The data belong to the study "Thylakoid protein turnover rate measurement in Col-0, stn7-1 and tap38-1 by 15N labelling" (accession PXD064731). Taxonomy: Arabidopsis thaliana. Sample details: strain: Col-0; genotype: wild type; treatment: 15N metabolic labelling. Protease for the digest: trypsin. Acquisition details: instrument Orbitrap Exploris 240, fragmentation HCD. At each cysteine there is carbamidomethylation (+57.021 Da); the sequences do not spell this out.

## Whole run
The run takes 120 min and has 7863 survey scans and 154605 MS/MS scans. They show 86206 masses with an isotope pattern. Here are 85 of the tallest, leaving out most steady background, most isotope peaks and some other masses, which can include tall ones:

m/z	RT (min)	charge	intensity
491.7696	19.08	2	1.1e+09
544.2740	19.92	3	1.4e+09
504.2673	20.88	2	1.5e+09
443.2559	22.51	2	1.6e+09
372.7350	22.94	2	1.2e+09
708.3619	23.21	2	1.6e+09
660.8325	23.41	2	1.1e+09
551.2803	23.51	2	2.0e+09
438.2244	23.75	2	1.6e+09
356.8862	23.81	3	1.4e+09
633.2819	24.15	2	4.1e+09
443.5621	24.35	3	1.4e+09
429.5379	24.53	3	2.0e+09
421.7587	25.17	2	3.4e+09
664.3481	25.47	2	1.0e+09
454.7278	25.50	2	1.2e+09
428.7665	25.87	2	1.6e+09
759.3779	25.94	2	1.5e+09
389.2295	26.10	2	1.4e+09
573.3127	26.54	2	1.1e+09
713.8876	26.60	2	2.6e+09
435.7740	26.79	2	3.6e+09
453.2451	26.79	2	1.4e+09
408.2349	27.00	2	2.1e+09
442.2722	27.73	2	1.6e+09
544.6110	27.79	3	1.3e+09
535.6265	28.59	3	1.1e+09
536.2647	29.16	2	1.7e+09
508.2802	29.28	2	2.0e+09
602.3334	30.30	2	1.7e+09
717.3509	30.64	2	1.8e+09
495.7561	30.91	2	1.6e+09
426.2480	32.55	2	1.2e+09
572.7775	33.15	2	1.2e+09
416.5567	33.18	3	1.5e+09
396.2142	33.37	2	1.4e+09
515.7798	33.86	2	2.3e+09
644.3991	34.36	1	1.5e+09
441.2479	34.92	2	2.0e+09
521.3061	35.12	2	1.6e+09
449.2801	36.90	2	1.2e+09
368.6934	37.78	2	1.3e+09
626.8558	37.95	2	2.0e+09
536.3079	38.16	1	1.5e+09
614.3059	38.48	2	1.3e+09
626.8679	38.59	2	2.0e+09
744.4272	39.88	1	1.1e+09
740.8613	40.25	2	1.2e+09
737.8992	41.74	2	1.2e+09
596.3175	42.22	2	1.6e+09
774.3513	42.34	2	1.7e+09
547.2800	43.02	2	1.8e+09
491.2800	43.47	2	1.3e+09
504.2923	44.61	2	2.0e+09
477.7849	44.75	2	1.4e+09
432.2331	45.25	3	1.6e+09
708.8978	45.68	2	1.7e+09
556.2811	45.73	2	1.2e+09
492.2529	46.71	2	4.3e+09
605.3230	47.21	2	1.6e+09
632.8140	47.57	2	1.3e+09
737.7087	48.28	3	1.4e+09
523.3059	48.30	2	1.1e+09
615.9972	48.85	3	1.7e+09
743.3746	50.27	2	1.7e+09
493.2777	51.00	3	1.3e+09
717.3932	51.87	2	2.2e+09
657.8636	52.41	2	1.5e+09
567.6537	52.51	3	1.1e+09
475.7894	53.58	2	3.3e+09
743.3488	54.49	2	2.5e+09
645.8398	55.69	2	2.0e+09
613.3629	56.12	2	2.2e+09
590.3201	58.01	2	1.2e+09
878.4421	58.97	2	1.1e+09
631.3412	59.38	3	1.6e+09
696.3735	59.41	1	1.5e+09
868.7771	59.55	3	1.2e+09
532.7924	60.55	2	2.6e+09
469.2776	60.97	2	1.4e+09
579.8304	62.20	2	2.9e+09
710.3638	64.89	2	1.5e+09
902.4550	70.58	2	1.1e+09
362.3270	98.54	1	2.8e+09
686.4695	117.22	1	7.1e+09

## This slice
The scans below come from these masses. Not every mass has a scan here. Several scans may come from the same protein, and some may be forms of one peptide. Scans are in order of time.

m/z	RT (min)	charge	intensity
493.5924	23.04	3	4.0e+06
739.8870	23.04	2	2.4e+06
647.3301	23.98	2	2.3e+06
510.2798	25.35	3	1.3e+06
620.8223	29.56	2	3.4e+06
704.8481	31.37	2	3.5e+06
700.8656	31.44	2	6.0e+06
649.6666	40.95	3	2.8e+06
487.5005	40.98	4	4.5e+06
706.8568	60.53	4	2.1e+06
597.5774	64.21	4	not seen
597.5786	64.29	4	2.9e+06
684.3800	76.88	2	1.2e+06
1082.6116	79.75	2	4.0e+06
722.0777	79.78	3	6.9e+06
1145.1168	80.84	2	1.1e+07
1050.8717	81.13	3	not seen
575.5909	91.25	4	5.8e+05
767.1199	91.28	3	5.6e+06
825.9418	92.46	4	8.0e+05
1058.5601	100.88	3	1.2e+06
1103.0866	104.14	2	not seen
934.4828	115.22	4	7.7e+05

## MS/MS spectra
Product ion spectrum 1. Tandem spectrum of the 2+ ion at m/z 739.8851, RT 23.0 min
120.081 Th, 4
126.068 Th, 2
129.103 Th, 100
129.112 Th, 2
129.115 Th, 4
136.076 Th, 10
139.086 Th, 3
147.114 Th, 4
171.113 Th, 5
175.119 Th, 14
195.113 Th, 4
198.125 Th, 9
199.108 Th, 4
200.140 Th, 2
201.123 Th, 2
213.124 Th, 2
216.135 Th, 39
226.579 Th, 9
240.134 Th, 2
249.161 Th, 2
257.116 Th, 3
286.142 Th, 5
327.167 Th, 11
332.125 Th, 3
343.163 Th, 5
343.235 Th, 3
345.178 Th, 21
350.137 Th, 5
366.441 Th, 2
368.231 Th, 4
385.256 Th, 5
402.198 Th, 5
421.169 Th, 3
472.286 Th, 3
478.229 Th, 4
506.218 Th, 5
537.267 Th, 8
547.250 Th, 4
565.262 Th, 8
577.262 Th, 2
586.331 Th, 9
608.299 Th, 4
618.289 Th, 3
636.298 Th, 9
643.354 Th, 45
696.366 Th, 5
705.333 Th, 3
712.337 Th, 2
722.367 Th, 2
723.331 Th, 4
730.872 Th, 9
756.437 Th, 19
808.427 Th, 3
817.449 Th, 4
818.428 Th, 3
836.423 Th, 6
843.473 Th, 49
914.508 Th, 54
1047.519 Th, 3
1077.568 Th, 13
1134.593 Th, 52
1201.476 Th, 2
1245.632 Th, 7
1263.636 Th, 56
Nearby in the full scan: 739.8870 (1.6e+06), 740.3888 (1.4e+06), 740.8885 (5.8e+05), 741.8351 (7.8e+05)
Matched peaks: 175.119 y1 +R | 385.256 y3 +PL | 472.286 y4 +S | 586.331 y6 +GG | 643.354 y7 +G | 756.437 y8 +I | 843.473 y9 +S | 914.508 y10 +A | 1077.568 y11 +Y | 1134.593 y12 +G | 1263.636 y13 +E | 696.366 y14++ +K | 216.135 b2 +SK | 345.178 b3 +E | 402.198 b4 +G | 565.262 b5 +Y | 636.298 b6 +A | 723.331 b7 +S | 836.423 b8 +I | 368.231 y3-NH3 | 1245.632 y13-H2O | 198.125 b2-H2O | 199.108 b2-NH3 | 327.167 b3-H2O | 547.250 b5-H2O | 618.289 b6-H2O | 537.267 a5 | 730.872 precursor-H2O++ | 171.113 int(IG) | 201.123 int(SI) | 332.125 int(EGY-H2O) | 350.137 int(EGY) | 421.169 int(EGYA) | 478.229 int(KEGY) | 129.115 immonium R | 136.076 immonium Y
Rank 1: SKEGYASIGGGSPLR
Estimated confidence: 0.99

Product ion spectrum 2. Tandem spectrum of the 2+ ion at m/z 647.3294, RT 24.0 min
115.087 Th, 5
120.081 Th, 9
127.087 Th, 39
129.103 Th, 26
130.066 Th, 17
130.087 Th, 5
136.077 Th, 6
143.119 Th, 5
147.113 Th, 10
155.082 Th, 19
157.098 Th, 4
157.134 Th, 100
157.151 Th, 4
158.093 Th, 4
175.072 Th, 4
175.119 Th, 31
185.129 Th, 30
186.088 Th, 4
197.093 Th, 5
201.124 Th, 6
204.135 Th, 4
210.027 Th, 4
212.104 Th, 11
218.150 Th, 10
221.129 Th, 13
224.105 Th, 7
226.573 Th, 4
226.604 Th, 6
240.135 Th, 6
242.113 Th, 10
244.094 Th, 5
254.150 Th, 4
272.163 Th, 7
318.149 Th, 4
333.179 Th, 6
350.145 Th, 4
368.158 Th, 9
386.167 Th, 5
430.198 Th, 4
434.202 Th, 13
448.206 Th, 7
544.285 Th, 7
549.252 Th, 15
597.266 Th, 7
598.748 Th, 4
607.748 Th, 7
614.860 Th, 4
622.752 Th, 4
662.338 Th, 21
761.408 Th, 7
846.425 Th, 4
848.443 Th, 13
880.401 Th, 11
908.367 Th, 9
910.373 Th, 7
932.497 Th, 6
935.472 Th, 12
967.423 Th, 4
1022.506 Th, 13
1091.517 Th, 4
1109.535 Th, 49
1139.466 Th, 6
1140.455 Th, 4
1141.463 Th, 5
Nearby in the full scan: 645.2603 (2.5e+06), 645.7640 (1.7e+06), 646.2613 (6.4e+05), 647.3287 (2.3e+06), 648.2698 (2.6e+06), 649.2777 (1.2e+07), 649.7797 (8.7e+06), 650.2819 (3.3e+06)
Matched peaks: 147.113 y1 +K | 218.150 y2 +A | 333.179 y3 +D | 448.206 y4 +D | 549.252 y5 +T | 662.338 y6 +I | 761.408 y7 +V | 848.443 y8 +S | 935.472 y9 +S | 1022.506 y10 +S | 1109.535 y11 +S | 185.129 b2 +AI | 272.163 b3 +S | 129.103 y1-H2O | 130.087 y1-NH3 | 201.124 y2-NH3 | 430.198 y4-H2O | 1091.517 y11-H2O | 254.150 b3-H2O | 157.134 a2 | 175.072 int(SS)
Rank 1: AISSSSVITDDAK
Estimated confidence: 0.99

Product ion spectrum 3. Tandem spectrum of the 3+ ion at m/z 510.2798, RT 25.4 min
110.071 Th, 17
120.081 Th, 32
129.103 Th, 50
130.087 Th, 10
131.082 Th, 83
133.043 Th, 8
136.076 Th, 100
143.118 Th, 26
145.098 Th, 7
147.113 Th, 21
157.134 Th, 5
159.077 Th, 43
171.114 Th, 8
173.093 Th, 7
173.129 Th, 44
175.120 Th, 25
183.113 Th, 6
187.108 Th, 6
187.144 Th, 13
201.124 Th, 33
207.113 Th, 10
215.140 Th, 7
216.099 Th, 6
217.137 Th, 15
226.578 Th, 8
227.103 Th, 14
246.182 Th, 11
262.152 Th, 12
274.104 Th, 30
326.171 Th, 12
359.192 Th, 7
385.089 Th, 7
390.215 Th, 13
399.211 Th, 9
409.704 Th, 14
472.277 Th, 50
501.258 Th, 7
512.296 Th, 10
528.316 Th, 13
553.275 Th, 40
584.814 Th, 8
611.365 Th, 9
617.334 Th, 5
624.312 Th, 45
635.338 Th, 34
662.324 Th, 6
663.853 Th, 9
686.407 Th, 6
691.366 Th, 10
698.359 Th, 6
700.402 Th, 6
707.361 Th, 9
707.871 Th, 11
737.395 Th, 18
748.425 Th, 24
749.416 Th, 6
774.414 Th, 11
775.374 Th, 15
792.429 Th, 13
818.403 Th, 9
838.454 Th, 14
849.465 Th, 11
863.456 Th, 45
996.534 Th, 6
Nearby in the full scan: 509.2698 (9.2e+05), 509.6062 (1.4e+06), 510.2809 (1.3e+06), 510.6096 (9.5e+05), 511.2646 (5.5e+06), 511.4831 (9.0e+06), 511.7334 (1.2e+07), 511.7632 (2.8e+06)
Matched peaks: 175.120 y1 +R | 262.152 y2 +S | 390.215 y3 +Q | 553.275 y4 +Y | 624.312 y5 +A | 737.395 y6 +L | 501.258 y8++ +YT | 528.316 b5 | 792.429 b7 +YT | 774.414 b7-H2O | 136.076 immonium Y
Rank 1: KITNAYTLAYQSR
Estimated confidence: 0.99

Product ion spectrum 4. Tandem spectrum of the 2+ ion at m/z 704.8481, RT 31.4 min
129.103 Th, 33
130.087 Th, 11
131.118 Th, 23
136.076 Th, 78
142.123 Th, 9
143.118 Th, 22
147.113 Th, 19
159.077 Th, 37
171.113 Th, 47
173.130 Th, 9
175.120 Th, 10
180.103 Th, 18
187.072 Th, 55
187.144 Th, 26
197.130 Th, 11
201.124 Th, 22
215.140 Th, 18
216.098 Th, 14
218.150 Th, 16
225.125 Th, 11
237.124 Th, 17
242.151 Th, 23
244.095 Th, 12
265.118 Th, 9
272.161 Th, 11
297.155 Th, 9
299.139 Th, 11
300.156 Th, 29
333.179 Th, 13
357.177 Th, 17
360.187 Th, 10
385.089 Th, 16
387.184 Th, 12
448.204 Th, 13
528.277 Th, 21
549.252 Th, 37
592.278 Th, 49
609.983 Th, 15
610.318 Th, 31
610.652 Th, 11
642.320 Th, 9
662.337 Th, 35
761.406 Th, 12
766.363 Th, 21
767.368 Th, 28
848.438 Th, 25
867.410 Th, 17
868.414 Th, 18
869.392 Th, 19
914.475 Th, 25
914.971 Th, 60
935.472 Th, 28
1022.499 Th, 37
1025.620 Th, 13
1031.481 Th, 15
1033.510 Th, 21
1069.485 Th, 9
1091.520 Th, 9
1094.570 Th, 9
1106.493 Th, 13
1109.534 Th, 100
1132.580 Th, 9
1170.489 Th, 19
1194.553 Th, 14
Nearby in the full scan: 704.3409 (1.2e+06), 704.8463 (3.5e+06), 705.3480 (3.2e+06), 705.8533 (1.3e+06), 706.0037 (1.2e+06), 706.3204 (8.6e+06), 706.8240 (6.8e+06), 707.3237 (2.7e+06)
Compared with scan 2, the neutral mass is about 115.04 Da heavier. Shared peaks include that scan's y4, y5, y6, y7, y8, y9, y10 and y11.
Matched peaks: 147.113 y1 +K | 218.150 y2 +A | 333.179 y3 +D | 448.204 y4 +D | 549.252 y5 +T | 662.337 y6 +I | 761.406 y7 +V | 848.438 y8 +S | 935.472 y9 +S | 1022.499 y10 +S | 1109.534 y11 +S | 187.072 b2 +DA | 300.156 b3 +I | 129.103 y1-H2O | 130.087 y1-NH3 | 201.124 y2-NH3 | 1091.520 y11-H2O | 159.077 a2 | 272.161 a3
Rank 1: DAISSSSVITDDAK
Estimated confidence: 0.99

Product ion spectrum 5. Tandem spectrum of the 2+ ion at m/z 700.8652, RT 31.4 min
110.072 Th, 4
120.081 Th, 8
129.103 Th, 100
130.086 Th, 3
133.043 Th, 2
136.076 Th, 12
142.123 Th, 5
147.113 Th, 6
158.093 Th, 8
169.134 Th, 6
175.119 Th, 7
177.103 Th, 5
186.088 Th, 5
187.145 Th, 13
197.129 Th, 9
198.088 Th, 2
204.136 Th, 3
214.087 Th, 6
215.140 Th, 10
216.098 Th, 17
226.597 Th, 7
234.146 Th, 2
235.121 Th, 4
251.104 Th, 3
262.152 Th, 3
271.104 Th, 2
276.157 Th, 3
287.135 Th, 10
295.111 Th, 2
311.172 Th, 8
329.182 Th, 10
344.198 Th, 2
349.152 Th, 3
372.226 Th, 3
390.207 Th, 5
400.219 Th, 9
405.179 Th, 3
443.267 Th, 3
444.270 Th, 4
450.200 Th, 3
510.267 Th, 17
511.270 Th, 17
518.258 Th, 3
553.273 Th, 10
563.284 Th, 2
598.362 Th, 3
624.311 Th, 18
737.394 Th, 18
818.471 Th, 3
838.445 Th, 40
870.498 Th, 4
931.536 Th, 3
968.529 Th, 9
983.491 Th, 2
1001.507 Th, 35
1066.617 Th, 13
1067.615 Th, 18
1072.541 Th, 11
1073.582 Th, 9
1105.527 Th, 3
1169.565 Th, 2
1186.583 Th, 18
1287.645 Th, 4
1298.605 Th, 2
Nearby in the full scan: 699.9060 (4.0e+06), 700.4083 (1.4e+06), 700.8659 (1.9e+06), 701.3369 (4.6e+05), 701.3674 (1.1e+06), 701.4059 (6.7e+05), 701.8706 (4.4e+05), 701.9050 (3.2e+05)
Relative to scan 3, the neutral mass is about 128.10 Da lighter. The peaks in common include scan 3's y1, y2, y3, y4, y5 and y6. Shifted by that mass: scan 3's b5 to 400.219 (b4 here).
Matched peaks: 175.119 y1 +R | 262.152 y2 +S | 390.207 y3 +Q | 553.273 y4 +Y | 624.311 y5 +A | 737.394 y6 +L | 838.445 y7 +T | 1001.507 y8 +Y | 1072.541 y9 +A | 1186.583 y10 +N | 1287.645 y11 +T | 215.140 b2 +IT | 329.182 b3 +N | 400.219 b4 +A | 563.284 b5 +Y | 158.093 y1-NH3 | 983.491 y8-H2O | 1169.565 y10-NH3 | 197.129 b2-H2O | 311.172 b3-H2O | 187.145 a2 | 372.226 a4 | 186.088 int(NA) | 198.088 int(TN-H2O) | 216.098 int(TN) | 287.135 int(TNA) | 349.152 int(NAY) | 450.200 int(TNAY) | 136.076 immonium Y
Rank 1: ITNAYTLAYQSR
Estimated confidence: 0.99

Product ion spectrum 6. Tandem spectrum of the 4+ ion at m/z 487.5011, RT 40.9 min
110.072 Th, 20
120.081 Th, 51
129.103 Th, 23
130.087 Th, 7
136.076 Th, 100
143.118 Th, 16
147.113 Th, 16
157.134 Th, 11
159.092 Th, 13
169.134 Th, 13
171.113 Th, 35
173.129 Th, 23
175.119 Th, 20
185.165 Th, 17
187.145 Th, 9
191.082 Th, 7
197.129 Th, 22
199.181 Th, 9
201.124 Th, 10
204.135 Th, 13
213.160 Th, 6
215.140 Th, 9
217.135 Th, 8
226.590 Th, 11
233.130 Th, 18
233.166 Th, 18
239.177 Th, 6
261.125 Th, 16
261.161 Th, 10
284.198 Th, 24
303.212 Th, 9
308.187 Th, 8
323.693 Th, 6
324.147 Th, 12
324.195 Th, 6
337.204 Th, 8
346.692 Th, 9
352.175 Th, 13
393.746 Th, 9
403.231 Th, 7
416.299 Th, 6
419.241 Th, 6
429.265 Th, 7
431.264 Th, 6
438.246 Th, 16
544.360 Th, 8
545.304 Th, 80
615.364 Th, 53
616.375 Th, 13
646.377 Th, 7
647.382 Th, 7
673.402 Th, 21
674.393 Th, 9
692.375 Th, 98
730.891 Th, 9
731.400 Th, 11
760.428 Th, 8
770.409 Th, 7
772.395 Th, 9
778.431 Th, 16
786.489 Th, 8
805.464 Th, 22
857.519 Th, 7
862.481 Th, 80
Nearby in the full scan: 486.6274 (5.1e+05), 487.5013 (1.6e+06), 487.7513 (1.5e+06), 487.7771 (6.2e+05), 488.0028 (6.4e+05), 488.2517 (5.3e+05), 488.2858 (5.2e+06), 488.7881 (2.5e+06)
Matched peaks: 175.119 y1 +R | 303.212 y2 +K | 416.299 y3 +I | 544.360 y4 +Q | 673.402 y5 +E | 337.204 y5++ | 786.489 y6 +I | 393.746 y6++ | 857.519 y7 +A | 429.265 y7++ | 730.891 y12++ | 110.072 immonium H | 120.081 immonium F | 136.076 immonium Y | 159.092 immonium W
Rank 1: YWHPFTEEAIEQIKR
Estimated confidence: 0.99

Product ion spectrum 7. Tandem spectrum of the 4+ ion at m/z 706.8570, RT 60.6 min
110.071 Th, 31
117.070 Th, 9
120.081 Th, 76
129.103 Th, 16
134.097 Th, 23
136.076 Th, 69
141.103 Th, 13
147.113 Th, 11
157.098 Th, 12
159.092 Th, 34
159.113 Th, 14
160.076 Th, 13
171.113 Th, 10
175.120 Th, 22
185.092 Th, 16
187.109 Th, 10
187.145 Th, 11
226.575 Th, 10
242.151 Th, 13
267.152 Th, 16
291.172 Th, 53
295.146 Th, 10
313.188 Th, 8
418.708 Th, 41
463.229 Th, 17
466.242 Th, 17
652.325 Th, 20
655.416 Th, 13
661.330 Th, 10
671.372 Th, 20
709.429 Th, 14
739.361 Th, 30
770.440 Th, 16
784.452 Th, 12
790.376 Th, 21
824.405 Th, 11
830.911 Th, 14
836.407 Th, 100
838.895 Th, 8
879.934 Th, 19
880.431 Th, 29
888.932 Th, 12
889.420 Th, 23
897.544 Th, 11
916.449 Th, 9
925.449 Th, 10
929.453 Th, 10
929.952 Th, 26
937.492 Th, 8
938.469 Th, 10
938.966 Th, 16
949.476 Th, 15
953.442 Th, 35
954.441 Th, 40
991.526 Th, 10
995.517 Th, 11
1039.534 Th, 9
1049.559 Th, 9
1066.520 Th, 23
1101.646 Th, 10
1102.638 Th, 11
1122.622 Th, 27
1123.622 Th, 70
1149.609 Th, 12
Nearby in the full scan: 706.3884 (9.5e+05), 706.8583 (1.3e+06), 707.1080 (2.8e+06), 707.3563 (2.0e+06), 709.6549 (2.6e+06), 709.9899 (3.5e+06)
Matched peaks: 175.120 y1 +R | 466.242 y3 +YQ | 652.325 y4 +W | 739.361 y5 +S | 836.407 y6 +P | 418.708 y6++ | 949.476 y7 +I | 1149.609 y9 +TV | 879.934 y14++ | 661.330 b5 | 790.376 b6 +E | 953.442 b7 +Y | 1066.520 b8 +L | 888.932 b14++ | 938.469 b15++ +V | 929.453 b15-H2O++ | 929.952 b15-NH3++ | 925.449 a7 | 157.098 int(PS-CO) | 185.092 int(PS) | 110.071 immonium H | 120.081 immonium F | 136.076 immonium Y | 159.092 immonium W | 880.431 y14++ iso1 | 938.966 b15++ iso1 | 954.441 b7 iso1
Rank 1: IFREDEYLVNMQHTVIPSWYQR
Estimated confidence: 0.99

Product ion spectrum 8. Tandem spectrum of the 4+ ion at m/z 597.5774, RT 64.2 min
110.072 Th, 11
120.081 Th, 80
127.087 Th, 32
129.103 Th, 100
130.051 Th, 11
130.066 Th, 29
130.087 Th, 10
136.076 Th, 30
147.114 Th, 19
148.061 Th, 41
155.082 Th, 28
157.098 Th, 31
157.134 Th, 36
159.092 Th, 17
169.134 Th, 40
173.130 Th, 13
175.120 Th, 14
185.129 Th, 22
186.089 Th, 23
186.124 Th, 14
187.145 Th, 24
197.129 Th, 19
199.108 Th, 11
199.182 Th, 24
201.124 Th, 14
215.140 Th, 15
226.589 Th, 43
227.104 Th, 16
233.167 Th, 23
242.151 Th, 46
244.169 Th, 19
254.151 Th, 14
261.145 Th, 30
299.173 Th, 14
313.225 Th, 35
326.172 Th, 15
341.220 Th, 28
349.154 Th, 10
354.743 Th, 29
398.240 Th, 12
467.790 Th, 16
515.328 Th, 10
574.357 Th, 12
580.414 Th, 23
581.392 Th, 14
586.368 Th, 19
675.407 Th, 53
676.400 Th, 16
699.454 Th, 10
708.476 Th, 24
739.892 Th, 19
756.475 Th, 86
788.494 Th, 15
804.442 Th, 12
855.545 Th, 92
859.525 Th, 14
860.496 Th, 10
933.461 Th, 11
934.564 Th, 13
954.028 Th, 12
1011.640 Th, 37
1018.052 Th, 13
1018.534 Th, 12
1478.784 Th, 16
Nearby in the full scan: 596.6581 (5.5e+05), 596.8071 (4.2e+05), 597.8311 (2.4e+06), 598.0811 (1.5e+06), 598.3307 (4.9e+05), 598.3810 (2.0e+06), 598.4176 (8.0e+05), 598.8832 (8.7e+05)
Matched peaks: 147.114 y1 +K | 574.357 y5 | 675.407 y6 +T | 788.494 y7 +I | 859.525 y8 +A | 1478.784 y13 | 739.892 y13++ | 860.496 y15++ +LK | 1018.052 y17++ +EW | 157.098 b2 +VG | 254.151 b3 +P | 130.087 y1-NH3 | 129.103 a2 | 326.172 int(PVE) | 136.076 immonium Y | 159.092 immonium W
Rank 1: VGPVEWLKPYTEEAITELGKK
Estimated confidence: 0.99

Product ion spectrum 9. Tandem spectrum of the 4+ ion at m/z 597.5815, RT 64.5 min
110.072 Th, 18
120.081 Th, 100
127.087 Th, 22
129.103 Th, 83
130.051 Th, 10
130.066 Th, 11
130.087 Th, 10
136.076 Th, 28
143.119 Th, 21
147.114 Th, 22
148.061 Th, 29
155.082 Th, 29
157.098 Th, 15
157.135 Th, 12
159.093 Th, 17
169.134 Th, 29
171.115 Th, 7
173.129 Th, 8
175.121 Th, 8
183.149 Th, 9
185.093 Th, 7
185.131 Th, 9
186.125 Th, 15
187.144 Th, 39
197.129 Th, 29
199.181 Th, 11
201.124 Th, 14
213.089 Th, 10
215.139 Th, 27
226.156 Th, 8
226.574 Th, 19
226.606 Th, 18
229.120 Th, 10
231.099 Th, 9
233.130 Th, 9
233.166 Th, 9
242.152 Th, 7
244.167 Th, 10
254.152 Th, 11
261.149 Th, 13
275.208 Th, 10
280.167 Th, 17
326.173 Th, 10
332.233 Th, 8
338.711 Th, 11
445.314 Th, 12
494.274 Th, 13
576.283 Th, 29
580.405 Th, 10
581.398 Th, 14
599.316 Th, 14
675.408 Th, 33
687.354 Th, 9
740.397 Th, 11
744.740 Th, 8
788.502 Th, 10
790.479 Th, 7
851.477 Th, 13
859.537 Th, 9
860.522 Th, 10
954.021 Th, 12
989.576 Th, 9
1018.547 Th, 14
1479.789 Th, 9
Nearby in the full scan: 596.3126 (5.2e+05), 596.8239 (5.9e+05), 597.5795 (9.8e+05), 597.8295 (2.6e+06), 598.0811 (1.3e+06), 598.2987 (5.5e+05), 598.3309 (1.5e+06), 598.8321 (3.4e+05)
Same precursor as scan 8 and at about the same time. Recurring here: scan 8's b2, b3, y1, y6, y7 and y8.
Matched peaks: 147.114 y1 +K | 275.208 y2 +K | 332.233 y3 +G | 445.314 y4 +L | 675.408 y6 +TE | 788.502 y7 +I | 859.537 y8 +A | 157.098 b2 +VG | 254.152 b3 +P | 130.087 y1-NH3 | 851.477 y15-H2O++ | 129.103 a2 | 226.156 a3 | 326.173 int(PVE) | 136.076 immonium Y | 159.093 immonium W
Rank 1: VGPVEWLKPYTEEAITELGKK
Estimated confidence: 0.90

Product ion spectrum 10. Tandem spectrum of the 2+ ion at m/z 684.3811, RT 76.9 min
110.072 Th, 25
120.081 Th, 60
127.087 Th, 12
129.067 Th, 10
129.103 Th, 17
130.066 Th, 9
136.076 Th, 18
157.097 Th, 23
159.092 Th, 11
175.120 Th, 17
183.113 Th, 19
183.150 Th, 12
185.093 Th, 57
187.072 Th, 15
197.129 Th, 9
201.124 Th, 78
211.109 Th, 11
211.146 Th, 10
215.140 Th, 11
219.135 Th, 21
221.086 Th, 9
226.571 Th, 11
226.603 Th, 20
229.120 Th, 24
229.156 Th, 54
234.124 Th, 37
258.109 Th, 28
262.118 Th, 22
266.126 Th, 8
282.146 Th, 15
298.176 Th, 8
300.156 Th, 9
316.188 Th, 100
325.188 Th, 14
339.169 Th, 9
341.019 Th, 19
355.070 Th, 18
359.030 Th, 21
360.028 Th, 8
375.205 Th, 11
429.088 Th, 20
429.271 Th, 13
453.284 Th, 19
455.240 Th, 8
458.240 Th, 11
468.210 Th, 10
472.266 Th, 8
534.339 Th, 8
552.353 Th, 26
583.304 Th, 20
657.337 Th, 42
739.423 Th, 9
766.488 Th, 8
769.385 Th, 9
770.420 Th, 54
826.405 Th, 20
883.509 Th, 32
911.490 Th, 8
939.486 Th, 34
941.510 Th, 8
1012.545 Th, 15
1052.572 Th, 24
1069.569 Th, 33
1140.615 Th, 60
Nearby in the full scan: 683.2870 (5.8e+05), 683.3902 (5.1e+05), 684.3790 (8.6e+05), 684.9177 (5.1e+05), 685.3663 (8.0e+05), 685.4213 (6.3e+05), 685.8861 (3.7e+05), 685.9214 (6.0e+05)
Matched peaks: 219.135 y2 +SL | 316.188 y3 +P | 429.271 y4 +L | 455.240 b4 | 583.304 b5 +Q | 769.385 b6 +W | 826.405 b7 +G | 939.486 b8 +I | 1052.572 b9 +L | 201.124 y2-H2O | 298.176 y3-H2O | 911.490 a8 | 110.072 immonium H | 120.081 immonium F | 159.092 immonium W
Rank 1: GFLHQWGILPSL
Estimated confidence: 0.99

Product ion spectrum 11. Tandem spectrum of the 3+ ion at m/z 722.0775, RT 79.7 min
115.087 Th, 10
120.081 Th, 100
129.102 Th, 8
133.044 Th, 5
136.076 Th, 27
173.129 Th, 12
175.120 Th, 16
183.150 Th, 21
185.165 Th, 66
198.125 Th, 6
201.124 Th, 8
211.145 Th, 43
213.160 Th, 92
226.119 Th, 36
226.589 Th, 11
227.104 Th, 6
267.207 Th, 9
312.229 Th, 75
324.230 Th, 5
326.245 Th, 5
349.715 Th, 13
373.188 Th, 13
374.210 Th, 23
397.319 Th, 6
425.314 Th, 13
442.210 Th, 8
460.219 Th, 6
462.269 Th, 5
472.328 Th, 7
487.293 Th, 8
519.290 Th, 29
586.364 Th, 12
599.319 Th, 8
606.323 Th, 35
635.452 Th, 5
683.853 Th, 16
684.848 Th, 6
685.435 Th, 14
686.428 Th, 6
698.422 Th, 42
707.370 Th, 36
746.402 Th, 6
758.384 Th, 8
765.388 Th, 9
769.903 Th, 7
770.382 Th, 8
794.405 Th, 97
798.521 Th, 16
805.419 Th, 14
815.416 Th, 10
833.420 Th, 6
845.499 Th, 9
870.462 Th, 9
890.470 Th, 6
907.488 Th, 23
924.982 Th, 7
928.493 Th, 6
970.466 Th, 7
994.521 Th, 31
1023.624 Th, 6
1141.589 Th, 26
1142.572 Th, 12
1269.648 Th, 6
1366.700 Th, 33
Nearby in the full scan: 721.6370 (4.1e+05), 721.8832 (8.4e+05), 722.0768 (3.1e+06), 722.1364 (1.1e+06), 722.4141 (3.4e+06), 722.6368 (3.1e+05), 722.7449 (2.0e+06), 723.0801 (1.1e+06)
Matched peaks: 175.120 y1 +R | 462.269 y4 +SSL | 519.290 y5 +G | 606.323 y6 +S | 707.370 y7 +T | 794.405 y8 +S | 907.488 y9 +I | 994.521 y10 +S | 1141.589 y11 +F | 1269.648 y12 +Q | 1366.700 y13 +P | 683.853 y13++ | 765.388 y14++ +Y | 870.462 y16++ +PL | 213.160 b2 +LV | 312.229 b3 +V | 425.314 b4 +L | 635.452 b6 +PL | 798.521 b7 +Y | 1023.624 b9 +PQ | 185.165 a2 | 397.319 a4 | 173.129 int(SI-CO) | 183.150 int(LP-CO) | 198.125 int(PQ-CO) | 201.124 int(SI) | 211.145 int(LP) | 226.119 int(PQ) | 324.230 int(LPL) | 373.188 int(PQF) | 374.210 int(PLY) | 460.219 int(PQFS) | 487.293 int(LPLY) | 599.319 int(PLYPQ) | 120.081 immonium F | 136.076 immonium Y
Rank 1: LVVLPLYPQFSISTSGSSLR
Estimated confidence: 0.99

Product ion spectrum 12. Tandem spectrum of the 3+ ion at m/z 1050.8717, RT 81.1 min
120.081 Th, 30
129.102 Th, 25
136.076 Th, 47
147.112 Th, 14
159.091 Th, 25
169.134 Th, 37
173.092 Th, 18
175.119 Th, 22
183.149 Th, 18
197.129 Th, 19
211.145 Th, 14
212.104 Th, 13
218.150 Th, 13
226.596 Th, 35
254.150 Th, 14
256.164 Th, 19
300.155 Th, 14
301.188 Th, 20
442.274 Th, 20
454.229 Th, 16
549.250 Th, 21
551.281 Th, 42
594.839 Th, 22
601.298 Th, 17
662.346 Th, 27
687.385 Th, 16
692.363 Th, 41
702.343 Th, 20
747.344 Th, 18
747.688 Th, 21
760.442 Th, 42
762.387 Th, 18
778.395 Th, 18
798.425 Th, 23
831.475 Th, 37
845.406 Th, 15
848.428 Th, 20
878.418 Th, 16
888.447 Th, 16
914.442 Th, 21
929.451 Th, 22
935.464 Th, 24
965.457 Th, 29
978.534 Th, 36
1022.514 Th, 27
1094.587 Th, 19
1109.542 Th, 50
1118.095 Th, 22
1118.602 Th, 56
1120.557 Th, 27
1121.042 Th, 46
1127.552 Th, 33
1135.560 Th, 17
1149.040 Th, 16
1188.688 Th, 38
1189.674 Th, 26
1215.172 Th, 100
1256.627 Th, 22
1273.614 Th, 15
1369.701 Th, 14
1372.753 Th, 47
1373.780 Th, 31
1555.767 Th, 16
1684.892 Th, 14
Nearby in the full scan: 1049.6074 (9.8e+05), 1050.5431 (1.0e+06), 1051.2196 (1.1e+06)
Matched peaks: 147.112 y1 +K | 218.150 y2 +A | 549.250 y5 +TDD | 848.428 y8 +SVI | 935.464 y9 +S | 1022.514 y10 +S | 1109.542 y11 +S | 256.164 b3 +AAL | 129.102 y1-H2O
Rank 1: AALVTSNPLN(deam)ISSSSVISDAISSSSVITDDAK
Estimated confidence: 0.40
Other candidates: AALVTSN(deam)PLNISSSSVISDAISSSSVITDDAK (confidence 0.35); AALVTSNPLNISSSSVISDAISSSSVITDDAK picked at isotope +1 (confidence 0.15)

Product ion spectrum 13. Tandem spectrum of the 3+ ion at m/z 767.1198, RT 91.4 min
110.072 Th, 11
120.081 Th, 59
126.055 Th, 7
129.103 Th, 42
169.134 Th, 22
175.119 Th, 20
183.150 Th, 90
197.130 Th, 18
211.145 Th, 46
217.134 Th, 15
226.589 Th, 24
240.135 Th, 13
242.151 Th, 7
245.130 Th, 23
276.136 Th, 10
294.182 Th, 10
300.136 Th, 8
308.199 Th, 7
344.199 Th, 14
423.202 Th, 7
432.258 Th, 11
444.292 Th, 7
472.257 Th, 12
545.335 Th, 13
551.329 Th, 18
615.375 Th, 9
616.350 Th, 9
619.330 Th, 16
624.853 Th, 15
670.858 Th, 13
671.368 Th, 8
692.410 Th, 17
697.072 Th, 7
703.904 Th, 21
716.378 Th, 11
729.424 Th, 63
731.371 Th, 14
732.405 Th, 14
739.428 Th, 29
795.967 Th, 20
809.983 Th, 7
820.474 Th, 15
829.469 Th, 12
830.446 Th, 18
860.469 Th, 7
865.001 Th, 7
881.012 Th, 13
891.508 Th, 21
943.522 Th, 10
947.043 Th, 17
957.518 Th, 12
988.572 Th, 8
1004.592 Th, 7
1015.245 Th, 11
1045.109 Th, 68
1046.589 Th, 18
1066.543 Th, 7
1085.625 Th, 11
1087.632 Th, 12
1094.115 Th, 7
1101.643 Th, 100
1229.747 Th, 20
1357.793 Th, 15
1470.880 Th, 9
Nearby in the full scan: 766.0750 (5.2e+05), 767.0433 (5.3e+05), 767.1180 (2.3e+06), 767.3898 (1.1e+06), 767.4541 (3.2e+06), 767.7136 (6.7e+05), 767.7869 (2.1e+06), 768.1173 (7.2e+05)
Matched peaks: 175.119 y1 +R | 432.258 y4 +SVA | 545.335 y5 +I | 692.410 y6 +F | 820.474 y7 +Q | 891.508 y8 +A | 1004.592 y9 +L | 1101.643 y10 +P | 551.329 y10++ | 1229.747 y11 +K | 615.375 y11++ | 1357.793 y12 +Q | 1470.880 y13 +L | 947.043 y16++ +FQF | 1045.109 y18++ +PV | 697.072 y18+++ | 729.424 y19+++ +P | 211.145 b2 +LP | 308.199 b3 +P | 829.469 b7 | 865.001 y15-NH3++ | 795.967 b14-NH3++ | 183.150 a2 | 169.134 int(PV-CO) | 197.130 int(PV) | 242.151 int(LQ) | 276.136 int(FQ) | 294.182 int(PPV) | 344.199 int(PVF) | 423.202 int(FQF) | 472.257 int(PVFQ) | 619.330 int(PVFQF) | 716.378 int(PPVFQF) | 120.081 immonium F
Rank 1: LPPVFQFLQKPLAQFISVAR
Estimated confidence: 0.99

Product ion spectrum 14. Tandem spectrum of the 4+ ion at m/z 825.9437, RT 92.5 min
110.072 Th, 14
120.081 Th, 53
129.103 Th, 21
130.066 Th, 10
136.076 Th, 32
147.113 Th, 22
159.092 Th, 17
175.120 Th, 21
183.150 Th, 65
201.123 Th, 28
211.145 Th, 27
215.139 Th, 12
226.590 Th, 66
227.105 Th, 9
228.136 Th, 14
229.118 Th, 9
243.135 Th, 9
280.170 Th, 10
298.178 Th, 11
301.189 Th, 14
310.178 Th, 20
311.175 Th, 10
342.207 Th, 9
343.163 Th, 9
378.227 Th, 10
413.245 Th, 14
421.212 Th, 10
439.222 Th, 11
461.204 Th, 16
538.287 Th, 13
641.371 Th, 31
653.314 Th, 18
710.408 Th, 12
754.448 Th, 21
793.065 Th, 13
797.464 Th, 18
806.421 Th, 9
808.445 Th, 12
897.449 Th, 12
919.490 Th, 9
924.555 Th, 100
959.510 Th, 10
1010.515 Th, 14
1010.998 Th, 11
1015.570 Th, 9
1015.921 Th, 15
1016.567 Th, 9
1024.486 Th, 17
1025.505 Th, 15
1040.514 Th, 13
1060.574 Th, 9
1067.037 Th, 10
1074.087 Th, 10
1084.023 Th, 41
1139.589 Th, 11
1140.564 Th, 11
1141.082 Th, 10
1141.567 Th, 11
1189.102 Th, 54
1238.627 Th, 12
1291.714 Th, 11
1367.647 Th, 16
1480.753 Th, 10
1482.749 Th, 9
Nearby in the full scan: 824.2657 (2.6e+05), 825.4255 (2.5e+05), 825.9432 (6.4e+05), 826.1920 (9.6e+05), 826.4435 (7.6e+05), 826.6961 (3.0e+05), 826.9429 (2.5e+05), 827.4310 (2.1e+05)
Matched peaks: 147.113 y1 +K | 310.178 y2 +Y | 439.222 y3 +E | 538.287 y4 +V | 653.314 y5 +D | 1024.486 y8 +EEI | 1238.627 y10 +TL | 1367.647 y11 +E | 1480.753 y12 +I | 1040.514 y17++ | 1084.023 y18++ +S | 1140.564 y19++ +I | 1189.102 y20++ +P | 793.065 y20+++ | 641.371 b6 | 754.448 b7 +L | 413.245 b8++ +A | 924.555 b9 +V | 129.103 y1-H2O | 421.212 y3-H2O | 808.445 b8-NH3 | 1074.087 b20-NH3++ | 183.150 int(PI-CO) | 201.123 int(IS) | 211.145 int(PI) | 215.139 int(TL) | 228.136 int(NL) | 229.118 int(VE) | 243.135 int(IE) | 298.178 int(PIS) | 343.163 int(VEN) | 110.072 immonium H | 120.081 immonium F | 136.076 immonium Y
Rank 1: KGVENLLAVPISFVSEHIETLEEIDVEYK
Estimated confidence: 0.99

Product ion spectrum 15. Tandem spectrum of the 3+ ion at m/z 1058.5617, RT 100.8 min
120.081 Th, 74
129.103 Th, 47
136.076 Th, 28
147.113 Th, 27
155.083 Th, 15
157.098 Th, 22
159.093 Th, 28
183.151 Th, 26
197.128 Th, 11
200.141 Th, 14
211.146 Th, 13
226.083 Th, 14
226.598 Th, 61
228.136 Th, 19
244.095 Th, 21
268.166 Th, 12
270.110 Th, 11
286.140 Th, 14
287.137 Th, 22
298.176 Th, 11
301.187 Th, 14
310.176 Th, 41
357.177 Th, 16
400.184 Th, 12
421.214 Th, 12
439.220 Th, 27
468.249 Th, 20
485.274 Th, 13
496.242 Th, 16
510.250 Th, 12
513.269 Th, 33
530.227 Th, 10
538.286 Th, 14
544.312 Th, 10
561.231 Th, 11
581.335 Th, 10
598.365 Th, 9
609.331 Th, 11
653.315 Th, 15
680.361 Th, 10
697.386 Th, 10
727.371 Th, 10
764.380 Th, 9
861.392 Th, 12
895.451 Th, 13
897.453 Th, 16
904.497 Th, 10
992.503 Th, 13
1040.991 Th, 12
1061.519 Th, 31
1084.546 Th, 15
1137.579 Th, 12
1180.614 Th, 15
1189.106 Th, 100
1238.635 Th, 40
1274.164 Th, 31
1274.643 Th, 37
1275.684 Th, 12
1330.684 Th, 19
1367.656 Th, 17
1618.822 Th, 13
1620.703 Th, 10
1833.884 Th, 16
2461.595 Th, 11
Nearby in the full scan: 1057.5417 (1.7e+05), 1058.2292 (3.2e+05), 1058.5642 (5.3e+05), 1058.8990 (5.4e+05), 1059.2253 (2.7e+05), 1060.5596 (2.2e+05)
Matched peaks: 147.113 y1 +K | 310.176 y2 +Y | 439.220 y3 +E | 538.286 y4 +V | 653.315 y5 +D | 895.451 y7 +EI | 1137.579 y9 +LE | 1238.635 y10 +T | 1367.656 y11 +E | 1833.884 y15 | 1189.106 y20++ | 1274.164 y22++ +AV | 1330.684 y23++ +L | 157.098 b2 +GV | 286.140 b3 +E | 400.184 b4 +N | 513.269 b5 +L | 697.386 b7 +LA | 421.214 y3-H2O | 496.242 b5-NH3 | 609.331 b6-NH3 | 680.361 b7-NH3 | 129.103 a2 | 485.274 a5 | 183.151 int(PI-CO) | 197.128 int(VP) | 200.141 int(NL-CO) | 211.146 int(PI) | 226.083 int(EN-H2O) | 228.136 int(NL) | 244.095 int(EN) | 268.166 int(AVP) | 298.176 int(PIS) | 357.177 int(ENL) | 544.312 int(PISFV) | 120.081 immonium F | 136.076 immonium Y
Rank 1: GVENLLAVPISFVSEHIETLEEIDVEYK picked at isotope +1
Estimated confidence: 0.99

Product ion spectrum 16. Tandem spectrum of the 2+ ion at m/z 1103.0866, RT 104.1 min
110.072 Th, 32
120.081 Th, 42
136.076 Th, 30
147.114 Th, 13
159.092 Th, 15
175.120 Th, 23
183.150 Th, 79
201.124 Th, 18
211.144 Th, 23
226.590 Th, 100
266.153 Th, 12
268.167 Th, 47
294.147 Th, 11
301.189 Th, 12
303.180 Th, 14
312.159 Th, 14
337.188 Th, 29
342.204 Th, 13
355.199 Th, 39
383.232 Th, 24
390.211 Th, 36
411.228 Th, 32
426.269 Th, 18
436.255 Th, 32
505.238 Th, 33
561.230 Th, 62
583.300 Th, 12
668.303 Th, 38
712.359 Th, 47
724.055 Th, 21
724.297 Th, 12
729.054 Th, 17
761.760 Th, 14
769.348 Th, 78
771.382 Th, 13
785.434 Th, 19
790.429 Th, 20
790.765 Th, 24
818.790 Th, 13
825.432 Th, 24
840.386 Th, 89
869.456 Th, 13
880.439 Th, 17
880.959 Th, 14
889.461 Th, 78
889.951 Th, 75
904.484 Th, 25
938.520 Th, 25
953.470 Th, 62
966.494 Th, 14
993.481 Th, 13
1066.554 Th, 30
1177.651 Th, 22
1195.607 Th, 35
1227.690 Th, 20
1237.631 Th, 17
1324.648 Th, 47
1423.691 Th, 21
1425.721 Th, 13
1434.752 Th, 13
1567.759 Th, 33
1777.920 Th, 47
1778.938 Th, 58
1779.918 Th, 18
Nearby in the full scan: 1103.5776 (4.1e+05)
Matched peaks: 175.120 y1 +R | 303.180 y2 +Q | 390.211 y3 +S | 505.238 y4 +D | 668.303 y5 +Y | 769.348 y6 +T | 840.386 y7 +A | 953.470 y8 +L | 1066.554 y9 +L | 1195.607 y10 +E | 1324.648 y11 +E | 1423.691 y12 +V | 712.359 y12++ | 1567.759 y14 +GS | 1777.920 y16 +PL | 889.461 y16++ | 880.439 y16-H2O++ | 312.159 b3-NH3 | 411.228 b4-NH3 | 301.189 a3 | 183.150 int(PL-CO) | 201.124 int(SL) | 211.144 int(PL) | 268.167 int(PLG) | 355.199 int(PLGS) | 136.076 immonium Y | 1778.938 y16 iso1
Rank 1: QSLVPLGSVEELLATYDSQR
Estimated confidence: 0.99

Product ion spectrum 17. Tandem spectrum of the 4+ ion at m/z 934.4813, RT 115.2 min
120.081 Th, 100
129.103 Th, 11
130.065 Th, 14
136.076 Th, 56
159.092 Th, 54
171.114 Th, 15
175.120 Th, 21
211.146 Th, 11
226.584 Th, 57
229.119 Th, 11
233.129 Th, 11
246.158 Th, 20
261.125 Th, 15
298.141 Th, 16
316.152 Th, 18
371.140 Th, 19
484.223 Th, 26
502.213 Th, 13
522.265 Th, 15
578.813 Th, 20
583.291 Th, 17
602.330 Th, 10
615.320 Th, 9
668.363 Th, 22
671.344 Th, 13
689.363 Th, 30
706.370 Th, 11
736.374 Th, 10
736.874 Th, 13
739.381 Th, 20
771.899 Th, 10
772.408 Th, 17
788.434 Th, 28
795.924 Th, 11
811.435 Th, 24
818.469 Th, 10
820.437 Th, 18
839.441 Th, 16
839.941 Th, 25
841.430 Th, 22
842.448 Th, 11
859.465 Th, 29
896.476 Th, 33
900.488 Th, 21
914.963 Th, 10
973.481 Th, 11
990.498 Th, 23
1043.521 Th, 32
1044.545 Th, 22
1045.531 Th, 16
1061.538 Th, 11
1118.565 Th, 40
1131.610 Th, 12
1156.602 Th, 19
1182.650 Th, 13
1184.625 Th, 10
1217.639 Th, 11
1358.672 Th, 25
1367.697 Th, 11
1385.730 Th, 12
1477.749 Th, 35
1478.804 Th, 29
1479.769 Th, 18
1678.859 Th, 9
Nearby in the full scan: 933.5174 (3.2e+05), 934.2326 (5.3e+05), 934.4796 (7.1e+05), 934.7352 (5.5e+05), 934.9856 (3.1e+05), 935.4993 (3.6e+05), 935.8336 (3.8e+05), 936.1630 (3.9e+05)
Matched peaks: 175.120 y1 +R | 246.158 y2 +A | 602.330 y5 +NLE | 689.363 y6 +S | 788.434 y7 +V | 859.465 y8 +A | 990.498 y9 +M | 1061.538 y10 +A | 1118.565 y11 +G | 1217.639 y12 +V | 1477.749 y14 +PY | 739.381 y14++ | 795.924 y15++ +L | 839.441 y16++ +S | 668.363 b7 | 1043.521 b10 +PMF | 1156.602 b11 +I | 1358.672 b13 +SD | 671.344 y6-H2O | 842.448 y8-NH3 | 973.481 y9-NH3 | 522.265 y10-H2O++ | 171.114 int(LG) | 211.146 int(LP) | 229.119 int(DL) | 233.129 int(PY-CO) | 261.125 int(PY) | 298.141 int(ISD-H2O) | 316.152 int(ISD) | 120.081 immonium F | 136.076 immonium Y | 839.941 y16++ iso1
Rank 1: VPALGTEPMFISDLADAVVESLPYVGAMAVSNLEAR picked at isotope +2
Estimated confidence: 0.90

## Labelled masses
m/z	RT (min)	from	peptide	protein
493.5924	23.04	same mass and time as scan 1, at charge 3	SKEGYASIGGGSPLR	FC2
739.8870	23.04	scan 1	SKEGYASIGGGSPLR	FC2
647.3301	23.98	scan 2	AISSSSVITDDAK	FC2
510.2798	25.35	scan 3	KITNAYTLAYQSR	FC2
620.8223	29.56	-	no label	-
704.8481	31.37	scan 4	DAISSSSVITDDAK	FC2
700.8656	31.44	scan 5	ITNAYTLAYQSR	FC2
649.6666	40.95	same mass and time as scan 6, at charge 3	YWHPFTEEAIEQIKR	FC2
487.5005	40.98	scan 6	YWHPFTEEAIEQIKR	FC2
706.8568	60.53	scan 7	IFREDEYLVNMQHTVIPSWYQR	FC2
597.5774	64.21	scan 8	VGPVEWLKPYTEEAITELGKK	FC2
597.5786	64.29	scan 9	VGPVEWLKPYTEEAITELGKK	FC2
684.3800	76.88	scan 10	GFLHQWGILPSL	FC2
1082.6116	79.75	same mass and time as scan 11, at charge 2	LVVLPLYPQFSISTSGSSLR	FC2
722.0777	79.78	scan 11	LVVLPLYPQFSISTSGSSLR	FC2
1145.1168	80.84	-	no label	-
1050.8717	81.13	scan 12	AALVTSNPLN(deam)ISSSSVISDAISSSSVITDDAK (uncertain)	FC2
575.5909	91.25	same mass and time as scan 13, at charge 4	LPPVFQFLQKPLAQFISVAR	FC2
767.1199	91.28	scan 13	LPPVFQFLQKPLAQFISVAR	FC2
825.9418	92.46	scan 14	KGVENLLAVPISFVSEHIETLEEIDVEYK	FC2
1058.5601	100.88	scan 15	GVENLLAVPISFVSEHIETLEEIDVEYK picked at isotope +1	FC2
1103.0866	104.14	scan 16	QSLVPLGSVEELLATYDSQR	FC2
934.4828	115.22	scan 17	VPALGTEPMFISDLADAVVESLPYVGAMAVSNLEAR picked at isotope +2	FC2

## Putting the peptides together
- Scans 1, 2, 3, 4, 5, 6, 7, 8, 9, 10, 11, 12, 13, 14, 15, 16 and 17: 16 peptides of Ferrochelatase-2, chloroplastic (FC2, O04921). These scans cover residues 69-100, 133-152, 156-170, 199-213, 219-238, 243-264, 328-389, 403-458 and 501-512 of its 512 residues.